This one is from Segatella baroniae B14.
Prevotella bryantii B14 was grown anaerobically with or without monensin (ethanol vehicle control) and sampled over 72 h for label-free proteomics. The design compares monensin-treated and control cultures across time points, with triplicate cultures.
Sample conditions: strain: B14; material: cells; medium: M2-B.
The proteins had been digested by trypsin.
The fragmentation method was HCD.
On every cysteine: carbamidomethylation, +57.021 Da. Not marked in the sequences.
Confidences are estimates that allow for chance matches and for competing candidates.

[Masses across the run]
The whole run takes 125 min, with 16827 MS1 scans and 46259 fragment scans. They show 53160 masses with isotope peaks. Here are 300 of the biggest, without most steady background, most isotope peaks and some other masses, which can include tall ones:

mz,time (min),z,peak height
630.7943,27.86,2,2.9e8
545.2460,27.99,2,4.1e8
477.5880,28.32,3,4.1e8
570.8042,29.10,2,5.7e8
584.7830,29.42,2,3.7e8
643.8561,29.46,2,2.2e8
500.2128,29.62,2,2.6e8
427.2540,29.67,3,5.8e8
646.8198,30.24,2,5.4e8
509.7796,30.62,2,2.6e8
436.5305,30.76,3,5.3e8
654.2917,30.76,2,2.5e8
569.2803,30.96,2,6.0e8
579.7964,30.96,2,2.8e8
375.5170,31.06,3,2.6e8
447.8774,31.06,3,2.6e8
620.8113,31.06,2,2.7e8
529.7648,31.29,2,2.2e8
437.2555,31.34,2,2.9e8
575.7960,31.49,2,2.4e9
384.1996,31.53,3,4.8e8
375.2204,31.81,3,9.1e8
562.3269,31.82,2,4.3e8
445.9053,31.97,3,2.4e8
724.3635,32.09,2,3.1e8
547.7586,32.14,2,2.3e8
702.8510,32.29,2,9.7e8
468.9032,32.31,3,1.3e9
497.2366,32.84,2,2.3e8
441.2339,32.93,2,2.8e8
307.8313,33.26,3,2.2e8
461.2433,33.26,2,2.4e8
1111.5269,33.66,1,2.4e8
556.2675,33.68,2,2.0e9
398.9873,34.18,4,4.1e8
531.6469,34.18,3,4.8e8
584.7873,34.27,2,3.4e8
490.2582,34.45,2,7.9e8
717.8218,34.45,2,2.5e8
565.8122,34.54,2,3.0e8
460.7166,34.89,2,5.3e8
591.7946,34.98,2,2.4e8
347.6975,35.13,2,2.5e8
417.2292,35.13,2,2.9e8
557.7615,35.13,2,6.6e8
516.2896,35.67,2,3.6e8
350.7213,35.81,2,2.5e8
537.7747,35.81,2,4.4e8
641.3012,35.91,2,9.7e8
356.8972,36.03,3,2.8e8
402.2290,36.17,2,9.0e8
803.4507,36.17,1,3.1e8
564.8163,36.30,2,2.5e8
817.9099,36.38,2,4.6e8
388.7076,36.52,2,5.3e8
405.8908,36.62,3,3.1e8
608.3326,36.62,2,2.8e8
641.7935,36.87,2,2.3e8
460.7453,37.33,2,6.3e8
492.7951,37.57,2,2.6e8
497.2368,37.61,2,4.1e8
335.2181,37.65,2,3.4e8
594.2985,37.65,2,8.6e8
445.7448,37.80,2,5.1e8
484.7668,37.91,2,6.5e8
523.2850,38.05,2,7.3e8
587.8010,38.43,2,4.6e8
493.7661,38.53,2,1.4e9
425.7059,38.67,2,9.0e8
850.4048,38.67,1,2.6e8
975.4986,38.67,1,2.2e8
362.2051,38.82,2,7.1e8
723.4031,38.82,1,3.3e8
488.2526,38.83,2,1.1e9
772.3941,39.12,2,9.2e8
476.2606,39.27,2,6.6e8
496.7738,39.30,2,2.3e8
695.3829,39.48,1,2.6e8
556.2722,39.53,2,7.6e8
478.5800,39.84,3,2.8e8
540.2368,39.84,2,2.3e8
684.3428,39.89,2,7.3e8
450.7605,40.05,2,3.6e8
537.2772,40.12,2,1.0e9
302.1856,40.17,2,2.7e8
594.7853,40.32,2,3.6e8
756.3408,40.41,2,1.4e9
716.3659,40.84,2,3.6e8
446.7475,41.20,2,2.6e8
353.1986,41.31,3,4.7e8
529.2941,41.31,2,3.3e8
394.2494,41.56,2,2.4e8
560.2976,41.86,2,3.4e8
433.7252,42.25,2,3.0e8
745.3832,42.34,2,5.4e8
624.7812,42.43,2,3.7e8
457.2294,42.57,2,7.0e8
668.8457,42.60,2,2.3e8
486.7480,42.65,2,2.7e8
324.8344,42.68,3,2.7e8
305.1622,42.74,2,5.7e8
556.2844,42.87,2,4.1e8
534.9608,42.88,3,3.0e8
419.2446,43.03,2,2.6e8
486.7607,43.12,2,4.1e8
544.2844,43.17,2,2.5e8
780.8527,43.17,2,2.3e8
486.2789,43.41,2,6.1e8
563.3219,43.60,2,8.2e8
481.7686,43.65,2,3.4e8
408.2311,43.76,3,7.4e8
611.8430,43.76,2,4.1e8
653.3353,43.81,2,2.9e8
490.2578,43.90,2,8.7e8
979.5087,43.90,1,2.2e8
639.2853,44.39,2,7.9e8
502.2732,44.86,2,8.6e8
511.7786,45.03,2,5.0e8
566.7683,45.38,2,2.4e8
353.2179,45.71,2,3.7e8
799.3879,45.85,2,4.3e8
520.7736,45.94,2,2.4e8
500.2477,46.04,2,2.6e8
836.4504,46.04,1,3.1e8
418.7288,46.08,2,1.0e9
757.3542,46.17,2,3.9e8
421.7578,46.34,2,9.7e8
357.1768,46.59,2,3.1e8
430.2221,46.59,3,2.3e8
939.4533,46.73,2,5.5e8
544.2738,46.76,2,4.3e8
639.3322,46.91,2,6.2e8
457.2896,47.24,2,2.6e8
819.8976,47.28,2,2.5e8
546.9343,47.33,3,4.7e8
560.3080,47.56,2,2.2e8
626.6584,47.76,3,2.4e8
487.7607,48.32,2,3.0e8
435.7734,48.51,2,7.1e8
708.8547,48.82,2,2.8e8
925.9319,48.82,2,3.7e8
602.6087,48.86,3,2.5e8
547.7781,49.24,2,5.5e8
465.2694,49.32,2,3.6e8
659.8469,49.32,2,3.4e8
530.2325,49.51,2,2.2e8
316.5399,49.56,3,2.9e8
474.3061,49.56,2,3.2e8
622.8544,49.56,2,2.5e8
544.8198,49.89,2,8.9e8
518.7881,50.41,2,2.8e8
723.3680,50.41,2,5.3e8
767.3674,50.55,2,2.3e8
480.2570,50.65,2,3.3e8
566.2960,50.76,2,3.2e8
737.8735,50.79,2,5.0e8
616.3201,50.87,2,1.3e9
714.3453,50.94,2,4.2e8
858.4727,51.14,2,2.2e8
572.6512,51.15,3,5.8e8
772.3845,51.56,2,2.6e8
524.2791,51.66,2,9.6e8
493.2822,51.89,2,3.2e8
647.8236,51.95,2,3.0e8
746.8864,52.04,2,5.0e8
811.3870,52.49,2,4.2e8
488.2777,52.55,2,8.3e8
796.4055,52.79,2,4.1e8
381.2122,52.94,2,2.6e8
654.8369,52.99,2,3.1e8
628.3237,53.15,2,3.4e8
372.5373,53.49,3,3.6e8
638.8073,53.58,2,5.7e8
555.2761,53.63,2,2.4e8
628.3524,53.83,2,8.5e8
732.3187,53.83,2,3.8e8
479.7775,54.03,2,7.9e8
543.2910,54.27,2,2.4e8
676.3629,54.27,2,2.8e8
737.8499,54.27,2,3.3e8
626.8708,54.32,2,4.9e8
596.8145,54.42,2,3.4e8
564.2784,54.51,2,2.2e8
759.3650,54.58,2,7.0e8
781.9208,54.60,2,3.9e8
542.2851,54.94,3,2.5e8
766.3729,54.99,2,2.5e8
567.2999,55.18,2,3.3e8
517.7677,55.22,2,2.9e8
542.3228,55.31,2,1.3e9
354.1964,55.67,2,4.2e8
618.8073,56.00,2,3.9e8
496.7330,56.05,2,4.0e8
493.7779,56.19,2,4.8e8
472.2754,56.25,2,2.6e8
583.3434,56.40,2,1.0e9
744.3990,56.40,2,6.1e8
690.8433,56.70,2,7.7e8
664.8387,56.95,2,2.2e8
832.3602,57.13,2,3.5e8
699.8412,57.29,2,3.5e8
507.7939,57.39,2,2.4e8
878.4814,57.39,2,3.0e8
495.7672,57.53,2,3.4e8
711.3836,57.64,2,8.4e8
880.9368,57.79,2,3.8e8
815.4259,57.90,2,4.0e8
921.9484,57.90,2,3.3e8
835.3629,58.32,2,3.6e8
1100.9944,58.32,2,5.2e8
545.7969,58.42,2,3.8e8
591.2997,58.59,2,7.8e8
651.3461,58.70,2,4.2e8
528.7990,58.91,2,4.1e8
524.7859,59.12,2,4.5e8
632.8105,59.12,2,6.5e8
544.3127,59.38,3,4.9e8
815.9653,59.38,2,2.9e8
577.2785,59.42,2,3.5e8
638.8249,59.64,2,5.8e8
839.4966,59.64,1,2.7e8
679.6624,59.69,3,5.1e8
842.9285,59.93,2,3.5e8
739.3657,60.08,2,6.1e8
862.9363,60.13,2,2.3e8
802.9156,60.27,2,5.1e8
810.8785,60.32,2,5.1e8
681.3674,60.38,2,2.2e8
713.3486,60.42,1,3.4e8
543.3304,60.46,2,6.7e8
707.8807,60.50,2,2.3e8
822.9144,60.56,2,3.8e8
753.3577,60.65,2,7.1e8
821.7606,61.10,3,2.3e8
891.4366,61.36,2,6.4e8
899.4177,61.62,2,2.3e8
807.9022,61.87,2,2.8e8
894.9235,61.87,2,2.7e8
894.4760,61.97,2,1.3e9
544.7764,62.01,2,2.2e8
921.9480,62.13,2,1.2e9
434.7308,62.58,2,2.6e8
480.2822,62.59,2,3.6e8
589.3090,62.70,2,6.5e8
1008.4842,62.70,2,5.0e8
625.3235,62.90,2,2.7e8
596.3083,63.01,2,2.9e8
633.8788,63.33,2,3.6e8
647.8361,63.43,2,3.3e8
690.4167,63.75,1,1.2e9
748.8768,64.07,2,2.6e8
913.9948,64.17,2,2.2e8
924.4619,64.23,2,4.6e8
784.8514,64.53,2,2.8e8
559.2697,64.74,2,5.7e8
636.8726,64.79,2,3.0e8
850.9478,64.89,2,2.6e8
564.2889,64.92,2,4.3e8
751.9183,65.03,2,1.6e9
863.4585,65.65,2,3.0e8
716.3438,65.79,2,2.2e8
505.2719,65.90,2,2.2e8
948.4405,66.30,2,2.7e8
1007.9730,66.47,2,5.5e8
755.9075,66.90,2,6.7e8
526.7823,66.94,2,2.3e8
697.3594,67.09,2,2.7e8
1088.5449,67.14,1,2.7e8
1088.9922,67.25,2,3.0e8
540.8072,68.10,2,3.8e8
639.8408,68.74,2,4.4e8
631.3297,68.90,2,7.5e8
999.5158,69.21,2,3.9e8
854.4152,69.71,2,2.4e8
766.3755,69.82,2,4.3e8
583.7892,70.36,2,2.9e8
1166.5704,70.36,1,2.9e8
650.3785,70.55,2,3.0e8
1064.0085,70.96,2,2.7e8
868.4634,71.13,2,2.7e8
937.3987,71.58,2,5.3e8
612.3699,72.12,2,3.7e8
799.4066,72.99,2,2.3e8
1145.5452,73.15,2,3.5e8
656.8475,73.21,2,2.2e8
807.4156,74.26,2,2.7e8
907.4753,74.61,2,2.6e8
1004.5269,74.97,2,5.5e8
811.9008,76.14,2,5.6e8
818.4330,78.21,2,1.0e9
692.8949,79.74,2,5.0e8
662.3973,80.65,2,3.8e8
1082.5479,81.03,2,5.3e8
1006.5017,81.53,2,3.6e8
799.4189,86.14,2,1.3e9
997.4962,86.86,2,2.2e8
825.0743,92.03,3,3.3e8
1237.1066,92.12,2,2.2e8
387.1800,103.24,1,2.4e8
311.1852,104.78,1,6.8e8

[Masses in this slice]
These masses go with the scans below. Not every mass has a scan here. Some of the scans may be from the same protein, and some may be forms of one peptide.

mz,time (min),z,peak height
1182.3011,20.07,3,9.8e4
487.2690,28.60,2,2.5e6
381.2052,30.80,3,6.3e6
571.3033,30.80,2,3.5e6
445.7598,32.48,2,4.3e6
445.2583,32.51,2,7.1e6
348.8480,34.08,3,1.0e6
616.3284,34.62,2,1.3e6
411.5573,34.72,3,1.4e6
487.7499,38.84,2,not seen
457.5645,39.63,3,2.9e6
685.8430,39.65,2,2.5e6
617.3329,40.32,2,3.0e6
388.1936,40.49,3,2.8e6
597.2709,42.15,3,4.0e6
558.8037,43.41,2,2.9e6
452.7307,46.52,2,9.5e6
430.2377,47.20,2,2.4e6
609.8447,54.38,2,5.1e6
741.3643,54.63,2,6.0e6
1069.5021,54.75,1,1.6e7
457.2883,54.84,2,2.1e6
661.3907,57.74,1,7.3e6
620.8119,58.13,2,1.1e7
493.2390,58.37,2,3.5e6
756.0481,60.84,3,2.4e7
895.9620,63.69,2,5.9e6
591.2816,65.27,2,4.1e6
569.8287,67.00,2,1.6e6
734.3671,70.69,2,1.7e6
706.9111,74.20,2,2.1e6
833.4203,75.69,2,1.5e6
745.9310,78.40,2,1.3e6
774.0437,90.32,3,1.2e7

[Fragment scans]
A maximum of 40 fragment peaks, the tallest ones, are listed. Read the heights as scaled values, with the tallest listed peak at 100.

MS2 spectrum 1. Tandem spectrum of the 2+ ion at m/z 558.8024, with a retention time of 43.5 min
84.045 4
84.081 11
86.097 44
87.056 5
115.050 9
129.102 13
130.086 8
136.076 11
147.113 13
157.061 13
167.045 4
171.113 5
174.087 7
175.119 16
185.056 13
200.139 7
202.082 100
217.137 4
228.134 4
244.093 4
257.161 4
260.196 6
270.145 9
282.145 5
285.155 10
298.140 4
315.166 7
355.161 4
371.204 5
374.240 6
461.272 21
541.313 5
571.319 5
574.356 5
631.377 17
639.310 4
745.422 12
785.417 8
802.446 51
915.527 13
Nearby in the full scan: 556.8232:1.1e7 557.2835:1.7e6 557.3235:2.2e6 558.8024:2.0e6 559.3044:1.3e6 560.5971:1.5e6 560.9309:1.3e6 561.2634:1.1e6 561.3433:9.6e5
Sequence: SNIGNGISNIK (99%)
Fragment ions: 147.113 (y1) | 260.196 (y2) | 374.240 (y3) | 461.272 (y4) | 574.356 (y5) | 631.377 (y6) | 745.422 (y7) | 802.446 (y8) | 915.527 (y9) | 202.082 (b2) | 315.166 (b3) | 129.102 (y1-H2O) | 130.086 (y1-NH3) | 785.417 (y8-NH3) | 185.056 (b2-NH3) | 298.140 (b3-NH3) | 355.161 (b4-NH3) | 639.310 (b7-NH3) | 174.087 (a2) | 171.113 (int IG) | 200.139 (int NI-CO) | 228.134 (int NI) | 285.155 (int NIG) | 84.081 (immonium K-NH3) | 86.097 (immonium L/I) | 87.056 (immonium N)

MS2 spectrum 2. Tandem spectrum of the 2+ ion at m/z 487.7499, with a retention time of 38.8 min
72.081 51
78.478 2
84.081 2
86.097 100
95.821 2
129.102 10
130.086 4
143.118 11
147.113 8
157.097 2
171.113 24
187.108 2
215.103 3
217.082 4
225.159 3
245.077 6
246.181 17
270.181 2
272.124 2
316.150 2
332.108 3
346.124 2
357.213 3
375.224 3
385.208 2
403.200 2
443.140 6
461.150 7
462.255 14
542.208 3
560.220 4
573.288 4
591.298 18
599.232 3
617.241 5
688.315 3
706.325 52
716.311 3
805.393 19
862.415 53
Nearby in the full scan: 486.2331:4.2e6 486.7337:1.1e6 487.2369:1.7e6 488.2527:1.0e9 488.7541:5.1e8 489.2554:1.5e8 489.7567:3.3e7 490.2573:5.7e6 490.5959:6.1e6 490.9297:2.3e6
Sequence: unassigned
A peptide near this m/z would explain some peaks: LGVDESEVK, charge 2, m/z 488.25; its peaks: 147.113 (y1) | 171.113 (b2) | 246.181 (y2) | 270.181 (b3) | 375.224 (y3) | 385.208 (b4) | 462.255 (y4) | 591.298 (y5) | 706.325 (y6) | 805.393 (y7) | 862.415 (y8)

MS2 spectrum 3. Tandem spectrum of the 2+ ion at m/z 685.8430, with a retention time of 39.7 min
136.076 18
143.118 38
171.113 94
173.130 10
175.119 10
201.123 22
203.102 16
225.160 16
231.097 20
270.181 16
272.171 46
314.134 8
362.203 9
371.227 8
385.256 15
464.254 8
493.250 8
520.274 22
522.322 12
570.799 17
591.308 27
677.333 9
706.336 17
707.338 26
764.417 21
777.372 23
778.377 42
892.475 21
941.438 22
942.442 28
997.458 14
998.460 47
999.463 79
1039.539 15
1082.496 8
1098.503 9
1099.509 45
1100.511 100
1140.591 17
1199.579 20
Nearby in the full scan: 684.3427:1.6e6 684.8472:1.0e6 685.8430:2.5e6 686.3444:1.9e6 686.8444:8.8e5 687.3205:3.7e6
Sequence: TETFQNQHLPR (99%)
Fragment ions: 175.119 (y1) | 272.171 (y2) | 385.256 (y3) | 764.417 (y6) | 892.475 (y7) | 1039.539 (y8) | 520.274 (y8 2+) | 1140.591 (y9) | 570.799 (y9 2+) | 231.097 (b2) | 1099.509 (b9) | 314.134 (b3-H2O) | 1082.496 (b9-NH3) | 203.102 (a2) | 677.333 (p-NH3 2+) | 493.250 (int NQHL)
Likely co-fragmented peptide: VAVTGYADAGTGSAK, charge 2, m/z 684.34; its peaks: 171.113 (b2) | 270.181 (b3) | 362.203 (y4) | 371.227 (b4) | 591.308 (y7) | 706.336 (y8) | 777.372 (y9) | 997.458 (y11) | 1098.503 (y12)

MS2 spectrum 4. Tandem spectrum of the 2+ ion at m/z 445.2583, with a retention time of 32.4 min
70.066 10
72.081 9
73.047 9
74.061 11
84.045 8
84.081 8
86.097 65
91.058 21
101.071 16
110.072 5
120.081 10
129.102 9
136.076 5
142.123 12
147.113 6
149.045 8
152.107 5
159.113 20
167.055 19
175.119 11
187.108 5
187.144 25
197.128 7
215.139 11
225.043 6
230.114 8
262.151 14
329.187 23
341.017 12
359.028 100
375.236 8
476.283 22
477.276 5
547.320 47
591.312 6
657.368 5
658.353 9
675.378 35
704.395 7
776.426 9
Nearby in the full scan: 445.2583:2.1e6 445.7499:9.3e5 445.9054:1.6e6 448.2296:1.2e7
Sequence: LTQATLSR (99%)
Fragment ions: 175.119 (y1) | 262.151 (y2) | 375.236 (y3) | 476.283 (y4) | 547.320 (y5) | 675.378 (y6) | 776.426 (y7) | 215.139 (b2) | 657.368 (y6-H2O) | 658.353 (y6-NH3) | 329.187 (y6-H2O 2+) | 197.128 (b2-H2O) | 187.144 (a2) | 230.114 (int TQ) | 74.061 (immonium T) | 84.045 (immonium Q-NH3) | 86.097 (immonium L/I) | 101.071 (immonium Q)

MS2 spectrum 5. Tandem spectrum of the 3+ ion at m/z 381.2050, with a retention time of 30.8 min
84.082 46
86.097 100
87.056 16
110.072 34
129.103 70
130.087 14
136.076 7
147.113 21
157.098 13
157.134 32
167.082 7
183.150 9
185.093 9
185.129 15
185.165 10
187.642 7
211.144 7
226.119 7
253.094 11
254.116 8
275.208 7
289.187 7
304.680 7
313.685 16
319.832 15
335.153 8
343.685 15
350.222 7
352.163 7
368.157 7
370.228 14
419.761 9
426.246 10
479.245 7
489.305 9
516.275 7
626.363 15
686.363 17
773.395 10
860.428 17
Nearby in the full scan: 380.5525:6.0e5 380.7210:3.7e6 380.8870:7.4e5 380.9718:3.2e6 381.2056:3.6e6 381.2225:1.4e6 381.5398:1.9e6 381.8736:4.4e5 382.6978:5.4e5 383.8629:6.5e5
Sequence: IAPSSPYHAAK (99%)
Fragment ions: 147.113 (y1) | 289.187 (y3) | 426.246 (y4) | 686.363 (y6) | 343.685 (y6 2+) | 773.395 (y7) | 860.428 (y8) | 479.245 (y9 2+) | 319.832 (y9 3+) | 185.129 (b2) | 129.103 (y1-H2O) | 130.087 (y1-NH3) | 157.134 (a2) | 157.098 (int PS-CO) | 167.082 (int PS-H2O) | 185.093 (int PS) | 84.082 (immonium K-NH3) | 86.097 (immonium L/I) | 110.072 (immonium H) | 136.076 (immonium Y)

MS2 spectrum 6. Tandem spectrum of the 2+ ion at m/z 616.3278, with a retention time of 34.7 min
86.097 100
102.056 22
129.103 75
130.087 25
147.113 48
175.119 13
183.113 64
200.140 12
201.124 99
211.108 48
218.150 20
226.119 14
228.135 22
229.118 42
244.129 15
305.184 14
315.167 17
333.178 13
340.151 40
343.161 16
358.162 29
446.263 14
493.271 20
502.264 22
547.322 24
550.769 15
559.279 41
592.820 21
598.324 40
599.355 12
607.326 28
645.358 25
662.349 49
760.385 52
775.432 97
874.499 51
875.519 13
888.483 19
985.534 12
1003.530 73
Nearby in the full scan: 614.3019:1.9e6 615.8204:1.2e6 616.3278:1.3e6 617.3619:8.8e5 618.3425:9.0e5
Sequence: EVEVLDNTGKK (99%)
Fragment ions: 147.113 (y1) | 547.322 (y5) | 662.349 (y6) | 775.432 (y7) | 874.499 (y8) | 229.118 (b2) | 358.162 (b3) | 129.103 (y1-H2O) | 130.087 (y1-NH3) | 985.534 (y9-H2O) | 493.271 (y9-H2O 2+) | 211.108 (b2-H2O) | 340.151 (b3-H2O) | 102.056 (a1) | 201.124 (a2) | 607.326 (p-H2O 2+) | 343.161 (int LDN) | 86.097 (immonium L/I)

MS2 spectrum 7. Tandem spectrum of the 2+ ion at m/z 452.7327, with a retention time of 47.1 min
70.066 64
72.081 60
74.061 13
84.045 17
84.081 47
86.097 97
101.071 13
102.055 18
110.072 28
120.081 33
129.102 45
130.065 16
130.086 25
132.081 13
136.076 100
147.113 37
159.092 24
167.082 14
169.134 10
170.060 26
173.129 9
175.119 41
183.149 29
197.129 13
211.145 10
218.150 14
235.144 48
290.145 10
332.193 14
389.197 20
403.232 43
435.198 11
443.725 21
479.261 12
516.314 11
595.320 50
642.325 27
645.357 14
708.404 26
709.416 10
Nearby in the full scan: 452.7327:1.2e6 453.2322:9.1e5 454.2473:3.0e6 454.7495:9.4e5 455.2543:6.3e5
Sequence: YVYFGQK (85%)
Fragment ions: 147.113 (y1) | 332.193 (y3) | 479.261 (y4) | 642.325 (y5) | 129.102 (y1-H2O) | 130.086 (y1-NH3) | 235.144 (a2) | 443.725 (p-H2O 2+) | 72.081 (immonium V) | 84.045 (immonium Q-NH3) | 84.081 (immonium K-NH3) | 101.071 (immonium Q) | 120.081 (immonium F) | 136.076 (immonium Y)

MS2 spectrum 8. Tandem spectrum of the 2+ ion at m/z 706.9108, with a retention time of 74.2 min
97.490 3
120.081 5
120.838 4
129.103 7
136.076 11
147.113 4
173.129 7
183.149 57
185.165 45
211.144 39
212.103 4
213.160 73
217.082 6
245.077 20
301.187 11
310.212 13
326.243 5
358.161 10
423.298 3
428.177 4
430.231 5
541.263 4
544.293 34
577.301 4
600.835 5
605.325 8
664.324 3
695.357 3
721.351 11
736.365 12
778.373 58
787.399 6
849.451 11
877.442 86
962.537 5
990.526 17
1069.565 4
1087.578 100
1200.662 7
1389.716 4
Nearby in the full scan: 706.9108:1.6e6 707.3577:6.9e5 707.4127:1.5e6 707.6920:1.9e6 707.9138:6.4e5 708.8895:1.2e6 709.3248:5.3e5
Sequence: VIIPIVGGSFEGPK (99%)
Fragment ions: 147.113 (y1) | 301.187 (y3) | 430.231 (y4) | 577.301 (y5) | 664.324 (y6) | 721.351 (y7) | 778.373 (y8) | 877.442 (y9) | 990.526 (y10) | 1087.578 (y11) | 544.293 (y11 2+) | 1200.662 (y12) | 600.835 (y12 2+) | 213.160 (b2) | 326.243 (b3) | 423.298 (b4) | 129.103 (y1-H2O) | 1069.565 (y11-H2O) | 185.165 (a2) | 183.149 (int IP-CO) | 211.144 (int IP) | 310.212 (int PIV) | 120.081 (immonium F)

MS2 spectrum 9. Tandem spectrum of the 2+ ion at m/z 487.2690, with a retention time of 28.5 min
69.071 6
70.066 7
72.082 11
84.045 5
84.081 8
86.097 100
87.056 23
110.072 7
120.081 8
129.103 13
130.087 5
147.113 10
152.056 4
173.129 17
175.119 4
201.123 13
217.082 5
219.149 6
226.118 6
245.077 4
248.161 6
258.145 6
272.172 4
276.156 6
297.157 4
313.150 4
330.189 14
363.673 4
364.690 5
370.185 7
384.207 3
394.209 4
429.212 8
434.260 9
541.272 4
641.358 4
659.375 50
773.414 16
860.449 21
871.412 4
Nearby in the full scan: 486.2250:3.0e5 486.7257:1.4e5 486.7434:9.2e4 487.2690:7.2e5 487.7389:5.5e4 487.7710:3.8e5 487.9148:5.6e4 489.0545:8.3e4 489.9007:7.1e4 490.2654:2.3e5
Sequence: ISNPQSVTK (99%)
Fragment ions: 147.113 (y1) | 248.161 (y2) | 434.260 (y4) | 659.375 (y6) | 330.189 (y6 2+) | 773.414 (y7) | 860.449 (y8) | 201.123 (b2) | 129.103 (y1-H2O) | 130.087 (y1-NH3) | 641.358 (y6-H2O) | 297.157 (b3-H2O) | 394.209 (b4-H2O) | 173.129 (a2) | 226.118 (int PQ) | 313.150 (int PQS) | 70.066 (immonium P) | 72.082 (immonium V) | 84.045 (immonium Q-NH3) | 84.081 (immonium K-NH3) | 86.097 (immonium L/I) | 87.056 (immonium N)

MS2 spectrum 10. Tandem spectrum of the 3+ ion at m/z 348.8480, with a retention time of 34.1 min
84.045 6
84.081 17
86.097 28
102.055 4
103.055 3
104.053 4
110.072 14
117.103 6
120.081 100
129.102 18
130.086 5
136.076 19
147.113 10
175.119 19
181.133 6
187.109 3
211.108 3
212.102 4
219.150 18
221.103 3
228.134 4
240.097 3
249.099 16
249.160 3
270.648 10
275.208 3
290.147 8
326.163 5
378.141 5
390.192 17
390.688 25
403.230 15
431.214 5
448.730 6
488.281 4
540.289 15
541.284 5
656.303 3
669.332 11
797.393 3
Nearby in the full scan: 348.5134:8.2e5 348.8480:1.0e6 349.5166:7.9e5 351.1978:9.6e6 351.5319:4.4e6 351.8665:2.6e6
Sequence: FVQEHLDR with an M+1 precursor (99%)
Fragment ions: 175.119 (y1) | 290.147 (y2) | 403.230 (y3) | 540.289 (y4) | 270.648 (y4 2+) | 669.332 (y5) | 797.393 (y6) | 448.730 (y7 2+) | 326.163 (y5-H2O 2+) | 390.192 (y6-H2O 2+) | 390.688 (y6-NH3 2+) | 219.150 (a2) | 228.134 (int VQ) | 84.045 (immonium E-H2O) | 86.097 (immonium L/I) | 102.055 (immonium E) | 110.072 (immonium H) | 120.081 (immonium F)

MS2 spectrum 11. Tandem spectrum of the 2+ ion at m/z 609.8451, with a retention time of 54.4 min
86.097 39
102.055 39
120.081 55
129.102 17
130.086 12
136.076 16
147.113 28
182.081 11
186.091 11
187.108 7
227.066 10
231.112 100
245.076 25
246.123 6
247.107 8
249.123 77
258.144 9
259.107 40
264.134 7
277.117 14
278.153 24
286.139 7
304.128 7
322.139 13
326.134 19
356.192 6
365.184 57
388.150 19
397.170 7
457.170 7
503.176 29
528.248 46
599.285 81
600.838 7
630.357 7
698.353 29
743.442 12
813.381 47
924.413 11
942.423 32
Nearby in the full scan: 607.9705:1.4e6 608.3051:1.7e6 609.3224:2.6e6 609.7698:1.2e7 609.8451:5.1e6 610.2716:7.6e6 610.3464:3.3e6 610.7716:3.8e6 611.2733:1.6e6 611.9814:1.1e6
Sequence: QYAIIQNIQK (90%)
Fragment ions: 147.113 (y1) | 630.357 (y5) | 743.442 (y6) | 129.102 (y1-H2O) | 130.086 (y1-NH3) | 258.144 (y2-NH3) | 264.134 (a2) | 600.838 (p-H2O 2+) | 86.097 (immonium L/I) | 136.076 (immonium Y)
Likely co-fragmented peptide: EFEDVAYSMK, charge 2, m/z 609.77; its peaks: 277.117 (b2) | 278.153 (y2) | 365.184 (y3) | 528.248 (y4) | 599.285 (y5) | 698.353 (y6) | 813.381 (y7) | 942.423 (y8)

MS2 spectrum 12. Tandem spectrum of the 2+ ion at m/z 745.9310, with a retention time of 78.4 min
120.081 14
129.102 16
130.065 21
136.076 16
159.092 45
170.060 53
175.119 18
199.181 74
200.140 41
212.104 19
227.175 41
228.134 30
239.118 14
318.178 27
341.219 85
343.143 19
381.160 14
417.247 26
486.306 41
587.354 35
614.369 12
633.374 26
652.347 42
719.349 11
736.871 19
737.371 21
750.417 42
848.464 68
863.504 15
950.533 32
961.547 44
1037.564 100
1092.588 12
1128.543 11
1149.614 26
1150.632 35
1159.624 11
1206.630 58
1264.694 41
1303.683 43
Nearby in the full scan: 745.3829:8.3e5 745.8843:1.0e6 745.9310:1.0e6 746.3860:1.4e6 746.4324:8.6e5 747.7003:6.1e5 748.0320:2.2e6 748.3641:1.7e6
Sequence: IINISSIYGLVGNK (99%)
Fragment ions: 318.178 (y3) | 417.247 (y4) | 587.354 (y6) | 750.417 (y7) | 863.504 (y8) | 950.533 (y9) | 1037.564 (y10) | 1264.694 (y12) | 227.175 (b2) | 341.219 (b3) | 961.547 (b9) | 129.102 (y1-H2O) | 199.181 (a2) | 200.140 (int IN-CO) | 228.134 (int IN) | 136.076 (immonium Y)
Likely co-fragmented peptide: WPGGMLTNFPTIR, charge 2, m/z 745.38; its peaks: 175.119 (y1) | 486.306 (y4) | 633.374 (y5) | 848.464 (y7) | 1092.588 (y9) | 1149.614 (y10) | 1206.630 (y11) | 1303.683 (y12)

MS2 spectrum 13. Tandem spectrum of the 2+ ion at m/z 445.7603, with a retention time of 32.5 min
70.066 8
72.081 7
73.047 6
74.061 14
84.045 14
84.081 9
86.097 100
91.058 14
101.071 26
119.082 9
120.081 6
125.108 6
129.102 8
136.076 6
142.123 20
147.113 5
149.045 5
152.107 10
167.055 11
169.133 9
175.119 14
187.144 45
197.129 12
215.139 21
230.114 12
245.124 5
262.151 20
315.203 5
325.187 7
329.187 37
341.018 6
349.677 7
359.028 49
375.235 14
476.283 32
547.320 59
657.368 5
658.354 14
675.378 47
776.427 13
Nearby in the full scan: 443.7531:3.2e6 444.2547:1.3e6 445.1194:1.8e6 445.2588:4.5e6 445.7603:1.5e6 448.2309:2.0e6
Sequence: LTQATLSR with an M+1 precursor (99%)
Fragment ions: 175.119 (y1) | 262.151 (y2) | 375.235 (y3) | 476.283 (y4) | 547.320 (y5) | 675.378 (y6) | 776.427 (y7) | 215.139 (b2) | 245.124 (y2-NH3) | 657.368 (y6-H2O) | 658.354 (y6-NH3) | 329.187 (y6-H2O 2+) | 197.129 (b2-H2O) | 325.187 (b3-H2O) | 187.144 (a2) | 315.203 (a3) | 230.114 (int TQ) | 74.061 (immonium T) | 84.045 (immonium Q-NH3) | 86.097 (immonium L/I) | 101.071 (immonium Q)

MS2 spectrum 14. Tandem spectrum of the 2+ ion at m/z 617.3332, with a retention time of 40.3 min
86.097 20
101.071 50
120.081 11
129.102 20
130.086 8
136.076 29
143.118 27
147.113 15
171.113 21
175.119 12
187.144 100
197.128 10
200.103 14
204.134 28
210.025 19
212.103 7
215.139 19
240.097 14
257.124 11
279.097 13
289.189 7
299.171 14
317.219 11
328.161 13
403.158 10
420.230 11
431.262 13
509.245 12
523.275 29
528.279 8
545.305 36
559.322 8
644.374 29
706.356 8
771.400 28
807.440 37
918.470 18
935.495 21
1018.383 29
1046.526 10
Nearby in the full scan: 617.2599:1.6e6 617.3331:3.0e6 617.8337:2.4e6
Sequence: VAQQYVNNIGK (99%)
Fragment ions: 147.113 (y1) | 204.134 (y2) | 317.219 (y3) | 431.262 (y4) | 545.305 (y5) | 644.374 (y6) | 807.440 (y7) | 935.495 (y8) | 171.113 (b2) | 299.171 (b3) | 129.102 (y1-H2O) | 130.086 (y1-NH3) | 528.279 (y5-NH3) | 918.470 (y8-NH3) | 1046.526 (y9-NH3) | 143.118 (a2) | 200.103 (int AQ) | 257.124 (int QQ) | 328.161 (int AQQ) | 86.097 (immonium L/I) | 101.071 (immonium Q) | 136.076 (immonium Y)

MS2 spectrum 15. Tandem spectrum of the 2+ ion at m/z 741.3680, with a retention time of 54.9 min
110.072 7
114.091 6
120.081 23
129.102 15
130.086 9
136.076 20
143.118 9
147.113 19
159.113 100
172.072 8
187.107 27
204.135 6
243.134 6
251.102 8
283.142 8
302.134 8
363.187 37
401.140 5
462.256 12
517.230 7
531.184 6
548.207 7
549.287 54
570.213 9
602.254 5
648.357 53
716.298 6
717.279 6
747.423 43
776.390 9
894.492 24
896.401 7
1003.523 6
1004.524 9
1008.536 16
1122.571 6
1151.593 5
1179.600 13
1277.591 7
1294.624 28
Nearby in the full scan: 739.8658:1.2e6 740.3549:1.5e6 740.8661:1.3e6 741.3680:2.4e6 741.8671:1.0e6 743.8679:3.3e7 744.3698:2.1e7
Sequence: SVDGNNFVVSVSEK with an M+1 precursor (99%)
Fragment ions: 147.113 (y1) | 363.187 (y3) | 462.256 (y4) | 549.287 (y5) | 648.357 (y6) | 747.423 (y7) | 894.492 (y8) | 1008.536 (y9) | 1122.571 (y10) | 1179.600 (y11) | 1294.624 (y12) | 187.107 (b2) | 302.134 (b3) | 129.102 (y1-H2O) | 130.086 (y1-NH3) | 1277.591 (y12-NH3) | 570.213 (b6-NH3) | 716.298 (b7-H2O) | 717.279 (b7-NH3) | 159.113 (a2) | 172.072 (int GN) | 401.140 (int DGNN) | 120.081 (immonium F)

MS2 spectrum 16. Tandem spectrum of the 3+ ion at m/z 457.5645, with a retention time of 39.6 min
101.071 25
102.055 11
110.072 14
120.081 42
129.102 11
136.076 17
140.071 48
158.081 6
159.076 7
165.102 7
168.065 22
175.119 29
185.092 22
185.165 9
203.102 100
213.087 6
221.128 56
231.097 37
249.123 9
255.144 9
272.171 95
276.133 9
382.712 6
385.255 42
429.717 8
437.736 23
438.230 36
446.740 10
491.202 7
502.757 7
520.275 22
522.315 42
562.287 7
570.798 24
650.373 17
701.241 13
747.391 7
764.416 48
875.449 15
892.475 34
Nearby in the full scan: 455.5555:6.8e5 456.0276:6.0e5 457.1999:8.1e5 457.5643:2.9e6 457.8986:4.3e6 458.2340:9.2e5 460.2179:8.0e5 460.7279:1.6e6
The same neutral mass as scan 3, at another charge and at about the same time. Shared peaks include that scan's b2, y1, y2, y3, y6, y7, y8 2+ and y9 2+.
Sequence: TETFQNQHLPR (99%)
Fragment ions: 175.119 (y1) | 272.171 (y2) | 385.255 (y3) | 522.315 (y4) | 650.373 (y5) | 764.416 (y6) | 382.712 (y6 2+) | 892.475 (y7) | 446.740 (y7 2+) | 520.275 (y8 2+) | 570.798 (y9 2+) | 231.097 (b2) | 255.144 (y2-NH3) | 747.391 (y6-NH3) | 875.449 (y7-NH3) | 438.230 (y7-NH3 2+) | 562.287 (y9-NH3 2+) | 213.087 (b2-H2O) | 203.102 (a2) | 221.128 (int TF-CO) | 249.123 (int TF) | 276.133 (int FQ) | 101.071 (immonium Q) | 102.055 (immonium E) | 110.072 (immonium H) | 120.081 (immonium F)

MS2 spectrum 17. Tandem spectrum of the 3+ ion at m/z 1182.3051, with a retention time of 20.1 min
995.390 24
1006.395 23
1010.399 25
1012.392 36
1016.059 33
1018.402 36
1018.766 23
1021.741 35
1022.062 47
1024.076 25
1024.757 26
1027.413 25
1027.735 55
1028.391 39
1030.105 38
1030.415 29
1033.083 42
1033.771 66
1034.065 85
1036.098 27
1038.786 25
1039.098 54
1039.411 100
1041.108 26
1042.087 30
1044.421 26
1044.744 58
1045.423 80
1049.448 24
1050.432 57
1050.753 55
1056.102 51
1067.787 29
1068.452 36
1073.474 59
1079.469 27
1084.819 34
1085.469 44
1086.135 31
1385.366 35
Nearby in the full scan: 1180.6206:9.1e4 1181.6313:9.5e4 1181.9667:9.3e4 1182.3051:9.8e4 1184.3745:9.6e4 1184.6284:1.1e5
Sequence: unassigned

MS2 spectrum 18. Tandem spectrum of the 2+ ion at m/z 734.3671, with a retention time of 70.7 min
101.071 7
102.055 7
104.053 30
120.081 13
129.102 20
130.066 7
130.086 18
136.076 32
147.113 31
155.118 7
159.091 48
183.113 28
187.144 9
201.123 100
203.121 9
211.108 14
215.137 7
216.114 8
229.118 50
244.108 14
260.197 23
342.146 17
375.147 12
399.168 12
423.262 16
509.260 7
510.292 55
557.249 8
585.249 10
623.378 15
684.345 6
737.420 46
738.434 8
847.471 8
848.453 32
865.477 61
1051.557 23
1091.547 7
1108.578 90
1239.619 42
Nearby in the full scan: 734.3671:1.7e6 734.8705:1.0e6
Sequence: EVMGWQNISYLK (99%)
Fragment ions: 147.113 (y1) | 260.197 (y2) | 423.262 (y3) | 510.292 (y4) | 623.378 (y5) | 737.420 (y6) | 865.477 (y7) | 1051.557 (y8) | 1108.578 (y9) | 1239.619 (y10) | 229.118 (b2) | 129.102 (y1-H2O) | 130.086 (y1-NH3) | 847.471 (y7-H2O) | 848.453 (y7-NH3) | 1091.547 (y9-NH3) | 211.108 (b2-H2O) | 342.146 (b3-H2O) | 399.168 (b4-H2O) | 585.249 (b5-H2O) | 102.055 (a1) | 201.123 (a2) | 216.114 (int GW-CO) | 244.108 (int GW) | 375.147 (int MGW) | 101.071 (immonium Q) | 104.053 (immonium M) | 136.076 (immonium Y) | 159.091 (immonium W)

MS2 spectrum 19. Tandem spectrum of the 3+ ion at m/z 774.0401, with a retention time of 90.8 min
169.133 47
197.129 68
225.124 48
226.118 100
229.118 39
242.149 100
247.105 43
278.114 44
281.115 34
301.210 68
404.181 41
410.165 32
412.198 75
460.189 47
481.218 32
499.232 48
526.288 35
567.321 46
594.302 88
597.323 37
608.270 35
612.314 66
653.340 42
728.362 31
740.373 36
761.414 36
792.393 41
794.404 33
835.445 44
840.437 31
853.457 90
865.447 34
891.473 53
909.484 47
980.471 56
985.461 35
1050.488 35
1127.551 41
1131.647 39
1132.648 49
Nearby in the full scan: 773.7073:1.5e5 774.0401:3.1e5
Sequence: no confident match

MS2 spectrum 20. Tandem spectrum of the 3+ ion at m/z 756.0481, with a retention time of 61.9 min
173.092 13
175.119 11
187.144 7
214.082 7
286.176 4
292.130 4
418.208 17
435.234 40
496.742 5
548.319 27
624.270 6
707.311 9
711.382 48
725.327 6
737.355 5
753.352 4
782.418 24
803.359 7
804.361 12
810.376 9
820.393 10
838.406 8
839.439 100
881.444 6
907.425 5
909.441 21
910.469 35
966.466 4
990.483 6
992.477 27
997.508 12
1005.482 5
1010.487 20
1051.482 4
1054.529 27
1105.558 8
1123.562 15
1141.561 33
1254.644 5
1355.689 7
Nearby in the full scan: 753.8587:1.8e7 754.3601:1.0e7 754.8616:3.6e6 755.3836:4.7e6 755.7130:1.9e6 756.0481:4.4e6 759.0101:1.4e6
Sequence: unassigned
A peptide near this m/z would explain some peaks: TAISQDHGVTISGSAGAYLPYR, charge 3, m/z 755.38; its peaks: 173.092 (b2) | 175.119 (y1) | 286.176 (b3) | 435.234 (y3) | 548.319 (y4) | 711.382 (y5) | 753.352 (b7) | 782.418 (y6) | 810.376 (b8) | 839.439 (y7) | 909.441 (b9) | 997.508 (y9) | 1010.487 (b10) | 1054.529 (y10) | 1141.561 (y11) | 1254.644 (y12) | 1355.689 (y13)

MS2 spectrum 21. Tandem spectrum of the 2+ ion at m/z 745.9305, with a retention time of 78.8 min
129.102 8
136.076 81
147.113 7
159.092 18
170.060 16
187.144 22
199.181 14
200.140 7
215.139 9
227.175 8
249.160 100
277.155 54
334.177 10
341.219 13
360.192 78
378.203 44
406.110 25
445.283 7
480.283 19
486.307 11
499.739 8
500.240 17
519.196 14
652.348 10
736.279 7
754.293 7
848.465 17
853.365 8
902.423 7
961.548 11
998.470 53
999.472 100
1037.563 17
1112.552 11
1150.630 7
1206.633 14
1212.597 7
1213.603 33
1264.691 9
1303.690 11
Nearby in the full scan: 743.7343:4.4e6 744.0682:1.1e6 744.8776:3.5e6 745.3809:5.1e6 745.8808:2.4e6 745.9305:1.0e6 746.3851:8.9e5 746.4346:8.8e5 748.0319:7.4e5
The same precursor as scan 12 and at about the same time. Shared peaks include scan 12's b2, b3, y10 and y12.
Sequence: IINISSIYGLVGNK (90%)
Fragment ions: 147.113 (y1) | 1037.563 (y10) | 1264.691 (y12) | 227.175 (b2) | 341.219 (b3) | 129.102 (y1-H2O) | 199.181 (a2) | 136.076 (immonium Y)
Likely co-fragmented peptide: WPGGMLTNFPTIR, charge 2, m/z 745.38; its peaks: 486.307 (y4) | 848.465 (y7) | 961.548 (y8) | 1206.633 (y11) | 1303.690 (y12)

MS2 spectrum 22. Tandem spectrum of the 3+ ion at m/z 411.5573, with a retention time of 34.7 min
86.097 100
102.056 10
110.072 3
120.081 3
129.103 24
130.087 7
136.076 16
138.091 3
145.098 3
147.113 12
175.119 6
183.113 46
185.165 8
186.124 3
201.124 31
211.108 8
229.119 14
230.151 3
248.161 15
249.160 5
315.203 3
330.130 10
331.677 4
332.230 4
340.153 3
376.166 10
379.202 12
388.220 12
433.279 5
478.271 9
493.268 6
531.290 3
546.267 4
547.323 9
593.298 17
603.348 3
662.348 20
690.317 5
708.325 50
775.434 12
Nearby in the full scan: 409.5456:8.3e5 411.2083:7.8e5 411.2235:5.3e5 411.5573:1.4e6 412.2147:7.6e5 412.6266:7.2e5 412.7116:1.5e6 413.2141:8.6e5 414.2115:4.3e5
Sequence: EVEVLDNTGKK with an M+1 precursor (99%)
Fragment ions: 147.113 (y1) | 332.230 (y3) | 433.279 (y4) | 547.323 (y5) | 662.348 (y6) | 331.677 (y6 2+) | 775.434 (y7) | 388.220 (y7 2+) | 229.119 (b2) | 129.103 (y1-H2O) | 130.087 (y1-NH3) | 315.203 (y3-NH3) | 493.268 (y9-H2O 2+) | 211.108 (b2-H2O) | 340.153 (b3-H2O) | 102.056 (a1) | 201.124 (a2) | 186.124 (int GK) | 86.097 (immonium L/I)

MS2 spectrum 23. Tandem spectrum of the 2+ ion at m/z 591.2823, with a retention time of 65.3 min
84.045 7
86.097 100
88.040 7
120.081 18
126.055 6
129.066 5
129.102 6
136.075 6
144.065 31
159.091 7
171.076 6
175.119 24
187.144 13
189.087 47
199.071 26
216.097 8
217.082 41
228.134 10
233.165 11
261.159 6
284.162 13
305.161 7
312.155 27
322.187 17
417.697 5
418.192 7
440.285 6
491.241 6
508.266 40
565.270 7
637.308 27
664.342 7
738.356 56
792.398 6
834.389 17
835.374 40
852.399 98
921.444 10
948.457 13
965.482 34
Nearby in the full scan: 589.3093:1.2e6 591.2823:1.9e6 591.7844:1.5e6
Sequence: DTLNTEWFR (99%)
Fragment ions: 175.119 (y1) | 322.187 (y2) | 508.266 (y3) | 637.308 (y4) | 738.356 (y5) | 852.399 (y6) | 965.482 (y7) | 217.082 (b2) | 305.161 (y2-NH3) | 491.241 (y3-NH3) | 834.389 (y6-H2O) | 835.374 (y6-NH3) | 417.697 (y6-H2O 2+) | 418.192 (y6-NH3 2+) | 948.457 (y7-NH3) | 199.071 (b2-H2O) | 312.155 (b3-H2O) | 88.040 (a1) | 189.087 (a2) | 216.097 (int NT) | 228.134 (int LN) | 84.045 (immonium E-H2O) | 86.097 (immonium L/I) | 120.081 (immonium F) | 159.091 (immonium W)

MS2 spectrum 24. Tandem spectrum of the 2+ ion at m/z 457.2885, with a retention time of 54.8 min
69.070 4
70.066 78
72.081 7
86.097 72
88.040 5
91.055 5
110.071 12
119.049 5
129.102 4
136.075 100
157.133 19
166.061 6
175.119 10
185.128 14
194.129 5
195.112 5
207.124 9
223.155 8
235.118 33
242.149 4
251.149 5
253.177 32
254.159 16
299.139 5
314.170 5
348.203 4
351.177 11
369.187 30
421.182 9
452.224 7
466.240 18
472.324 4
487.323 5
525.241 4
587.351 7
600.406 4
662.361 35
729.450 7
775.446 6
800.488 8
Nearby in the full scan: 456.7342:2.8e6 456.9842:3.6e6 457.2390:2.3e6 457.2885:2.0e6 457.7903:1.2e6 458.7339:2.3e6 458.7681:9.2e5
Sequence: IAEILQVK (99%)
Fragment ions: 487.323 (y4) | 600.406 (y5) | 729.450 (y6) | 800.488 (y7) | 185.128 (b2) | 314.170 (b3) | 129.102 (y1-H2O) | 157.133 (a2) | 72.081 (immonium V) | 86.097 (immonium L/I)
Likely co-fragmented peptide: RPDPYDAPHIPLNYR, charge 4, m/z 456.73; its peaks: 175.119 (y1) | 254.159 (b2) | 369.187 (b3) | 452.224 (y3) | 466.240 (b4) | 662.361 (y5) | 775.446 (y6)

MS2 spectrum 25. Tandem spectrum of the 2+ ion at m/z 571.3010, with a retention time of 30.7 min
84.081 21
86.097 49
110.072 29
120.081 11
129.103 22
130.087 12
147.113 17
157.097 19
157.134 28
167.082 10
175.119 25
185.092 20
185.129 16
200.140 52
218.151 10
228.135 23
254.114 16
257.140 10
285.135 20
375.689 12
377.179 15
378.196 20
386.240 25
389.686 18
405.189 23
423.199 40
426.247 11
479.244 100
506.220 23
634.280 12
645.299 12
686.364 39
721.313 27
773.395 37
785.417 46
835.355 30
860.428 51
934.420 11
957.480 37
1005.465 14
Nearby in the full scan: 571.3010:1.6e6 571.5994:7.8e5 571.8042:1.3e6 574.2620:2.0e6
The same neutral mass as scan 5, in a different charge state and at about the same time. Recurring here: that scan's b2, y1, y4, y6, y7, y8 and y9 2+.
Sequence: IAPSSPYHAAK (99%)
Fragment ions: 147.113 (y1) | 218.151 (y2) | 426.247 (y4) | 686.364 (y6) | 773.395 (y7) | 860.428 (y8) | 957.480 (y9) | 479.244 (y9 2+) | 185.129 (b2) | 129.103 (y1-H2O) | 130.087 (y1-NH3) | 200.140 (y2-H2O) | 378.196 (y7-H2O 2+) | 157.134 (a2) | 157.097 (int PS-CO) | 167.082 (int PS-H2O) | 185.092 (int PS) | 84.081 (immonium K-NH3) | 86.097 (immonium L/I) | 110.072 (immonium H)

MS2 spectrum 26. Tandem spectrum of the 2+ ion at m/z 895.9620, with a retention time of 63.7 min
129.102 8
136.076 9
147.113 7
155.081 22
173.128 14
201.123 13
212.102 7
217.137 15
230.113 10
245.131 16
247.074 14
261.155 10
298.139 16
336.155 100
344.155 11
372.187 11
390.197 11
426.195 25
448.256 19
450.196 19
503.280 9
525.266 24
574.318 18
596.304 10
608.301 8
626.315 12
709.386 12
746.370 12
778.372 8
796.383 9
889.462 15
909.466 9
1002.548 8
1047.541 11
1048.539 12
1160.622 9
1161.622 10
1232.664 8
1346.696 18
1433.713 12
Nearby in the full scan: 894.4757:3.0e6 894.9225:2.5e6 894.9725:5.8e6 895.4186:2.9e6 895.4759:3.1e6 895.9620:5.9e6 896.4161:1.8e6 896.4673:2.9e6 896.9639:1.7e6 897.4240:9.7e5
Sequence: MLISSQELGSQEEVLK (90%)
Fragment ions: 147.113 (y1) | 889.462 (y8) | 1002.548 (y9) | 1433.713 (y13) | 245.131 (b2) | 129.102 (y1-H2O) | 217.137 (a2)

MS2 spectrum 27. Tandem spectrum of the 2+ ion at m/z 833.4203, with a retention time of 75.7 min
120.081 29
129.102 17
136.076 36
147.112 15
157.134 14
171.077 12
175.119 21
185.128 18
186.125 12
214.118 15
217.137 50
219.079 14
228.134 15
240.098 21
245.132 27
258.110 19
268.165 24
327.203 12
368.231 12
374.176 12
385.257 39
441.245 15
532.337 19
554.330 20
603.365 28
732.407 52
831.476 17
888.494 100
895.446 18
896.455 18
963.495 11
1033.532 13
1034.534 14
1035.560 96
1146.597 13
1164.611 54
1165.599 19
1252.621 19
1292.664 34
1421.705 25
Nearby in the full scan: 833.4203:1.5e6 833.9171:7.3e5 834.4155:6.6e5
Sequence: MLEQEFGVEAFPIR (99%)
Fragment ions: 175.119 (y1) | 385.257 (y3) | 603.365 (y5) | 732.407 (y6) | 831.476 (y7) | 888.494 (y8) | 1035.560 (y9) | 1164.611 (y10) | 1292.664 (y11) | 1421.705 (y12) | 245.132 (b2) | 374.176 (b3) | 368.231 (y3-NH3) | 1146.597 (y10-H2O) | 217.137 (a2) | 240.098 (int EQ-H2O) | 258.110 (int EQ) | 120.081 (immonium F)

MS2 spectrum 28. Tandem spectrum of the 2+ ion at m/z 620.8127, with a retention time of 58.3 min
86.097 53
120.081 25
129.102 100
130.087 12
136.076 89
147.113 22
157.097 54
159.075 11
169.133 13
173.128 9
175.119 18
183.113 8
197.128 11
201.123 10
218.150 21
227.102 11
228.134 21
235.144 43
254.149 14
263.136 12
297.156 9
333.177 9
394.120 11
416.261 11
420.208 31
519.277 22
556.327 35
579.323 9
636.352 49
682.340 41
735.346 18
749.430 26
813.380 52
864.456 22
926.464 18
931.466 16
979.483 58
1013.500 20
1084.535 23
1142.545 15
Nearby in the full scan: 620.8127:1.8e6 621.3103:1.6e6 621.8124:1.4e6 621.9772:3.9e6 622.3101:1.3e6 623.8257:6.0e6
Sequence: GVASLMYVSDAK (99%)
Fragment ions: 147.113 (y1) | 218.150 (y2) | 333.177 (y3) | 420.208 (y4) | 519.277 (y5) | 682.340 (y6) | 813.380 (y7) | 926.464 (y8) | 1013.500 (y9) | 1084.535 (y10) | 157.097 (b2) | 228.134 (b3) | 130.087 (y1-NH3) | 201.123 (y2-NH3) | 297.156 (b4-H2O) | 129.102 (a2) | 159.075 (int AS) | 86.097 (immonium L/I) | 136.076 (immonium Y)
Likely co-fragmented peptide: VYDDLGYGALR, charge 2, m/z 621.31; its peaks: 175.119 (y1) | 416.261 (y4) | 579.323 (y5) | 749.430 (y7) | 864.456 (y8) | 979.483 (y9) | 1142.545 (y10)

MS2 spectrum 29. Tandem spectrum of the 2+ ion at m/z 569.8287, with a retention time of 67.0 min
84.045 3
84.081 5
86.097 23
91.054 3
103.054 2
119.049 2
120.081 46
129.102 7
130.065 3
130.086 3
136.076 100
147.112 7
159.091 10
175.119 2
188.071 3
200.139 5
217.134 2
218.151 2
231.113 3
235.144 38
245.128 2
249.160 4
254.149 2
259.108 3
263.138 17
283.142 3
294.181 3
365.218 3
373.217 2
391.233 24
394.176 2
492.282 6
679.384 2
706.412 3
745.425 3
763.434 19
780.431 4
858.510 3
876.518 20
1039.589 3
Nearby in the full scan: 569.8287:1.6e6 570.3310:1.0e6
Sequence: VYLGTITPFK (99%)
Fragment ions: 147.112 (y1) | 294.181 (y2) | 391.233 (y3) | 492.282 (y4) | 706.412 (y6) | 763.434 (y7) | 876.518 (y8) | 1039.589 (y9) | 263.138 (b2) | 129.102 (y1-H2O) | 130.086 (y1-NH3) | 745.425 (y7-H2O) | 373.217 (y7-H2O 2+) | 858.510 (y8-H2O) | 245.128 (b2-H2O) | 235.144 (a2) | 84.081 (immonium K-NH3) | 86.097 (immonium L/I) | 120.081 (immonium F) | 136.076 (immonium Y)

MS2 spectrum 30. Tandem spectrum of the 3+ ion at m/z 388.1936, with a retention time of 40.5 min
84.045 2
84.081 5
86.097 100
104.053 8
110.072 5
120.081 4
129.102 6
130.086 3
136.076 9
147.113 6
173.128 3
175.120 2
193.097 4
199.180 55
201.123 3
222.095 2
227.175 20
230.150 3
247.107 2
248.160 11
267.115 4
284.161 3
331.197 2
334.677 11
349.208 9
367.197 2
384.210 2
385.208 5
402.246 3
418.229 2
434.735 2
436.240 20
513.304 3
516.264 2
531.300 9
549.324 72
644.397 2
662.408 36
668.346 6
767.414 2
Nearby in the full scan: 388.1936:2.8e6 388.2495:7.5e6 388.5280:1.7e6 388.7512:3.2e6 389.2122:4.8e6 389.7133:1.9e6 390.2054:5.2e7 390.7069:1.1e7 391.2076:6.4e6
Sequence: MYTVHELNR (99%)
Fragment ions: 175.120 (y1) | 402.246 (y3) | 668.346 (y5) | 334.677 (y5 2+) | 767.414 (y6) | 384.210 (y6 2+) | 434.735 (y7 2+) | 516.264 (y8 2+) | 267.115 (a2) | 84.045 (immonium E-H2O) | 86.097 (immonium L/I) | 104.053 (immonium M) | 110.072 (immonium H) | 136.076 (immonium Y)
Likely co-fragmented peptide: ILLSTTK, charge 2, m/z 388.25; its peaks: 147.113 (y1) | 227.175 (b2) | 248.160 (y2) | 349.208 (y3) | 436.240 (y4) | 549.324 (y5) | 662.408 (y6)

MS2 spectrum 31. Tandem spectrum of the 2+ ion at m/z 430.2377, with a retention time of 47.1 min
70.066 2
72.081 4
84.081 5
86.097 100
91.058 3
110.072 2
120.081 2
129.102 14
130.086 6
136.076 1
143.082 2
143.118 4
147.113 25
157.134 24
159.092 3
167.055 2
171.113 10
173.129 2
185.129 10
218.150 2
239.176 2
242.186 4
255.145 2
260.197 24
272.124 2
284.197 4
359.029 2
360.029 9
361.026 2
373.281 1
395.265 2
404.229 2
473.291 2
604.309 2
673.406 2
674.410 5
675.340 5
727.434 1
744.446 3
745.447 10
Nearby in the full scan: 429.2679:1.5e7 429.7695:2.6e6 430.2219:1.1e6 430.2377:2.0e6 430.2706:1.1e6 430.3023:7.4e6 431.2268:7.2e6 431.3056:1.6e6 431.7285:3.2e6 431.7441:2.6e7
Sequence: ALAAEWAK (99%)
Fragment ions: 147.113 (y1) | 218.150 (y2) | 404.229 (y3) | 604.309 (y5) | 675.340 (y6) | 185.129 (b2) | 129.102 (y1-H2O) | 130.086 (y1-NH3) | 157.134 (a2) | 143.082 (int AA) | 272.124 (int AAE) | 84.081 (immonium K-NH3) | 86.097 (immonium L/I) | 159.092 (immonium W)

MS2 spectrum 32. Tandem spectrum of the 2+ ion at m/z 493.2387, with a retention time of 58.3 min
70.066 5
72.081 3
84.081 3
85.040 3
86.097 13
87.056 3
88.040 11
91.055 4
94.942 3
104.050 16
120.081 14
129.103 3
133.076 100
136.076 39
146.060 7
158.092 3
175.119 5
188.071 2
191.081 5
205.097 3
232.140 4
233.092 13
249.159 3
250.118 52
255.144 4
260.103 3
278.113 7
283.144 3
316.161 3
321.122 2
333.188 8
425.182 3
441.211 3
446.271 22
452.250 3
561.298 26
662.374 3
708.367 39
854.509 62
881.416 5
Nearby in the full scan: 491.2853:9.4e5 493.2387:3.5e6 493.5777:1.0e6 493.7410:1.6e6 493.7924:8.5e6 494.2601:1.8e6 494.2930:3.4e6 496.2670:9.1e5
Sequence: NYFDLTGR (99%)
Fragment ions: 175.119 (y1) | 232.140 (y2) | 333.188 (y3) | 446.271 (y4) | 561.298 (y5) | 708.367 (y6) | 278.113 (b2) | 425.182 (b3) | 158.092 (y1-NH3) | 316.161 (y3-NH3) | 260.103 (b2-H2O) | 87.056 (a1) | 250.118 (a2) | 86.097 (immonium L/I) | 88.040 (immonium D) | 120.081 (immonium F) | 136.076 (immonium Y)

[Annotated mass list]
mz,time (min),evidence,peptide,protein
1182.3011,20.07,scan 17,unassigned,-
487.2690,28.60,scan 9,ISNPQSVTK,argR
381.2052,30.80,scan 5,IAPSSPYHAAK,2-deoxy-D-gluconate 3-dehydrogenase (2-keto-3-deoxygluconate oxidoreductase) (D8DY23)
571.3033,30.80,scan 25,IAPSSPYHAAK,2-deoxy-D-gluconate 3-dehydrogenase (2-keto-3-deoxygluconate oxidoreductase) (D8DY23)
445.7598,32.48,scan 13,LTQATLSR with an M+1 precursor,argR
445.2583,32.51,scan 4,LTQATLSR,argR
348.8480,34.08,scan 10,FVQEHLDR with an M+1 precursor,rimP
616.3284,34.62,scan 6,EVEVLDNTGKK,rimP
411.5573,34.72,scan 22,EVEVLDNTGKK with an M+1 precursor,rimP
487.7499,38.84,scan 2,unassigned,-
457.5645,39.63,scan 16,TETFQNQHLPR,Alpha-galactosidase (D8DY04)
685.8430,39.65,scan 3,TETFQNQHLPR,Alpha-galactosidase (D8DY04)
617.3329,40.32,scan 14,VAQQYVNNIGK,rimP
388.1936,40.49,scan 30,MYTVHELNR,Alpha-galactosidase (D8DY04)
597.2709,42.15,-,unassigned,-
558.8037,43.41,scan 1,SNIGNGISNIK,M6 family metalloprotease domain protein (D8DYT7)
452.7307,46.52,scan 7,YVYFGQK,Alpha-galactosidase (D8DY04)
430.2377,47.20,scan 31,ALAAEWAK,2-deoxy-D-gluconate 3-dehydrogenase (2-keto-3-deoxygluconate oxidoreductase) (D8DY23)
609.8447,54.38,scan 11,QYAIIQNIQK,M6 family metalloprotease domain protein (D8DYT7)
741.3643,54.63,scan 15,SVDGNNFVVSVSEK with an M+1 precursor,rimP
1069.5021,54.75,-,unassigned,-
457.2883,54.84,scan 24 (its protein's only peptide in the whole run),IAEILQVK,Putative transcriptional regulator (D8DT25) (rests on one peptide)
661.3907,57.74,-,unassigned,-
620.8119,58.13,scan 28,GVASLMYVSDAK,Alpha-galactosidase (D8DY04)
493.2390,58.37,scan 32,NYFDLTGR,2-deoxy-D-gluconate 3-dehydrogenase (2-keto-3-deoxygluconate oxidoreductase) (D8DY23)
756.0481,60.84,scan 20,unassigned,-
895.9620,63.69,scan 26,MLISSQELGSQEEVLK,argR
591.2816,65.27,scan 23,DTLNTEWFR,2-deoxy-D-gluconate 3-dehydrogenase (2-keto-3-deoxygluconate oxidoreductase) (D8DY23)
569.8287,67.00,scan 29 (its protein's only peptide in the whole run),VYLGTITPFK,"Lipolytic enzyme, G-D-S-L family (D8DUB2) (rests on one peptide)"
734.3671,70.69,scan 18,EVMGWQNISYLK,M6 family metalloprotease domain protein (D8DYT7)
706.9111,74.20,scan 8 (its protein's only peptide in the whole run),VIIPIVGGSFEGPK,UPF0311 protein PBR_1397 (D8DVW2) (rests on one peptide)
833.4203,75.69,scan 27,MLEQEFGVEAFPIR,2-deoxy-D-gluconate 3-dehydrogenase (2-keto-3-deoxygluconate oxidoreductase) (D8DY23)
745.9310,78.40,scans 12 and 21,IINISSIYGLVGNK,2-deoxy-D-gluconate 3-dehydrogenase (2-keto-3-deoxygluconate oxidoreductase) (D8DY23)
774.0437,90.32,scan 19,unassigned,-

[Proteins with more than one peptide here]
- Scans 1, 11 and 18: 3 peptides of M6 family metalloprotease domain protein (PBR_2582, D8DYT7, Segatella baroniae). These scans cover residues 117-127, 369-380 and 405-414 of its 576 residues.
- Scans 3, 7, 16, 28 and 30: 4 peptides of Alpha-galactosidase (PBR_0353, D8DY04, Segatella baroniae). These scans cover residues 44-50, 630-641, 651-661 and 672-680 of its 729 residues.
- Scans 4, 9, 13 and 26: 3 peptides of Arginine repressor (argR, D8DU48, Segatella baroniae). These scans cover residues 37-52, 61-68 and 98-106 of its 182 residues.
- Scans 5, 12, 21, 23, 25, 27, 31 and 32: 6 peptides of 2-deoxy-D-gluconate 3-dehydrogenase (2-keto-3-deoxygluconate oxidoreductase) (PBR_0372, D8DY23, Segatella baroniae). These scans cover residues 4-11, 53-66, 143-167, 176-183 and 203-211 of its 258 residues.
- Scans 6, 10, 14, 15 and 22: 4 peptides of Ribosome maturation factor RimP (rimP, D8DXI1, Segatella baroniae). These scans cover residues 54-61, 81-102 and 109-122 of its 155 residues.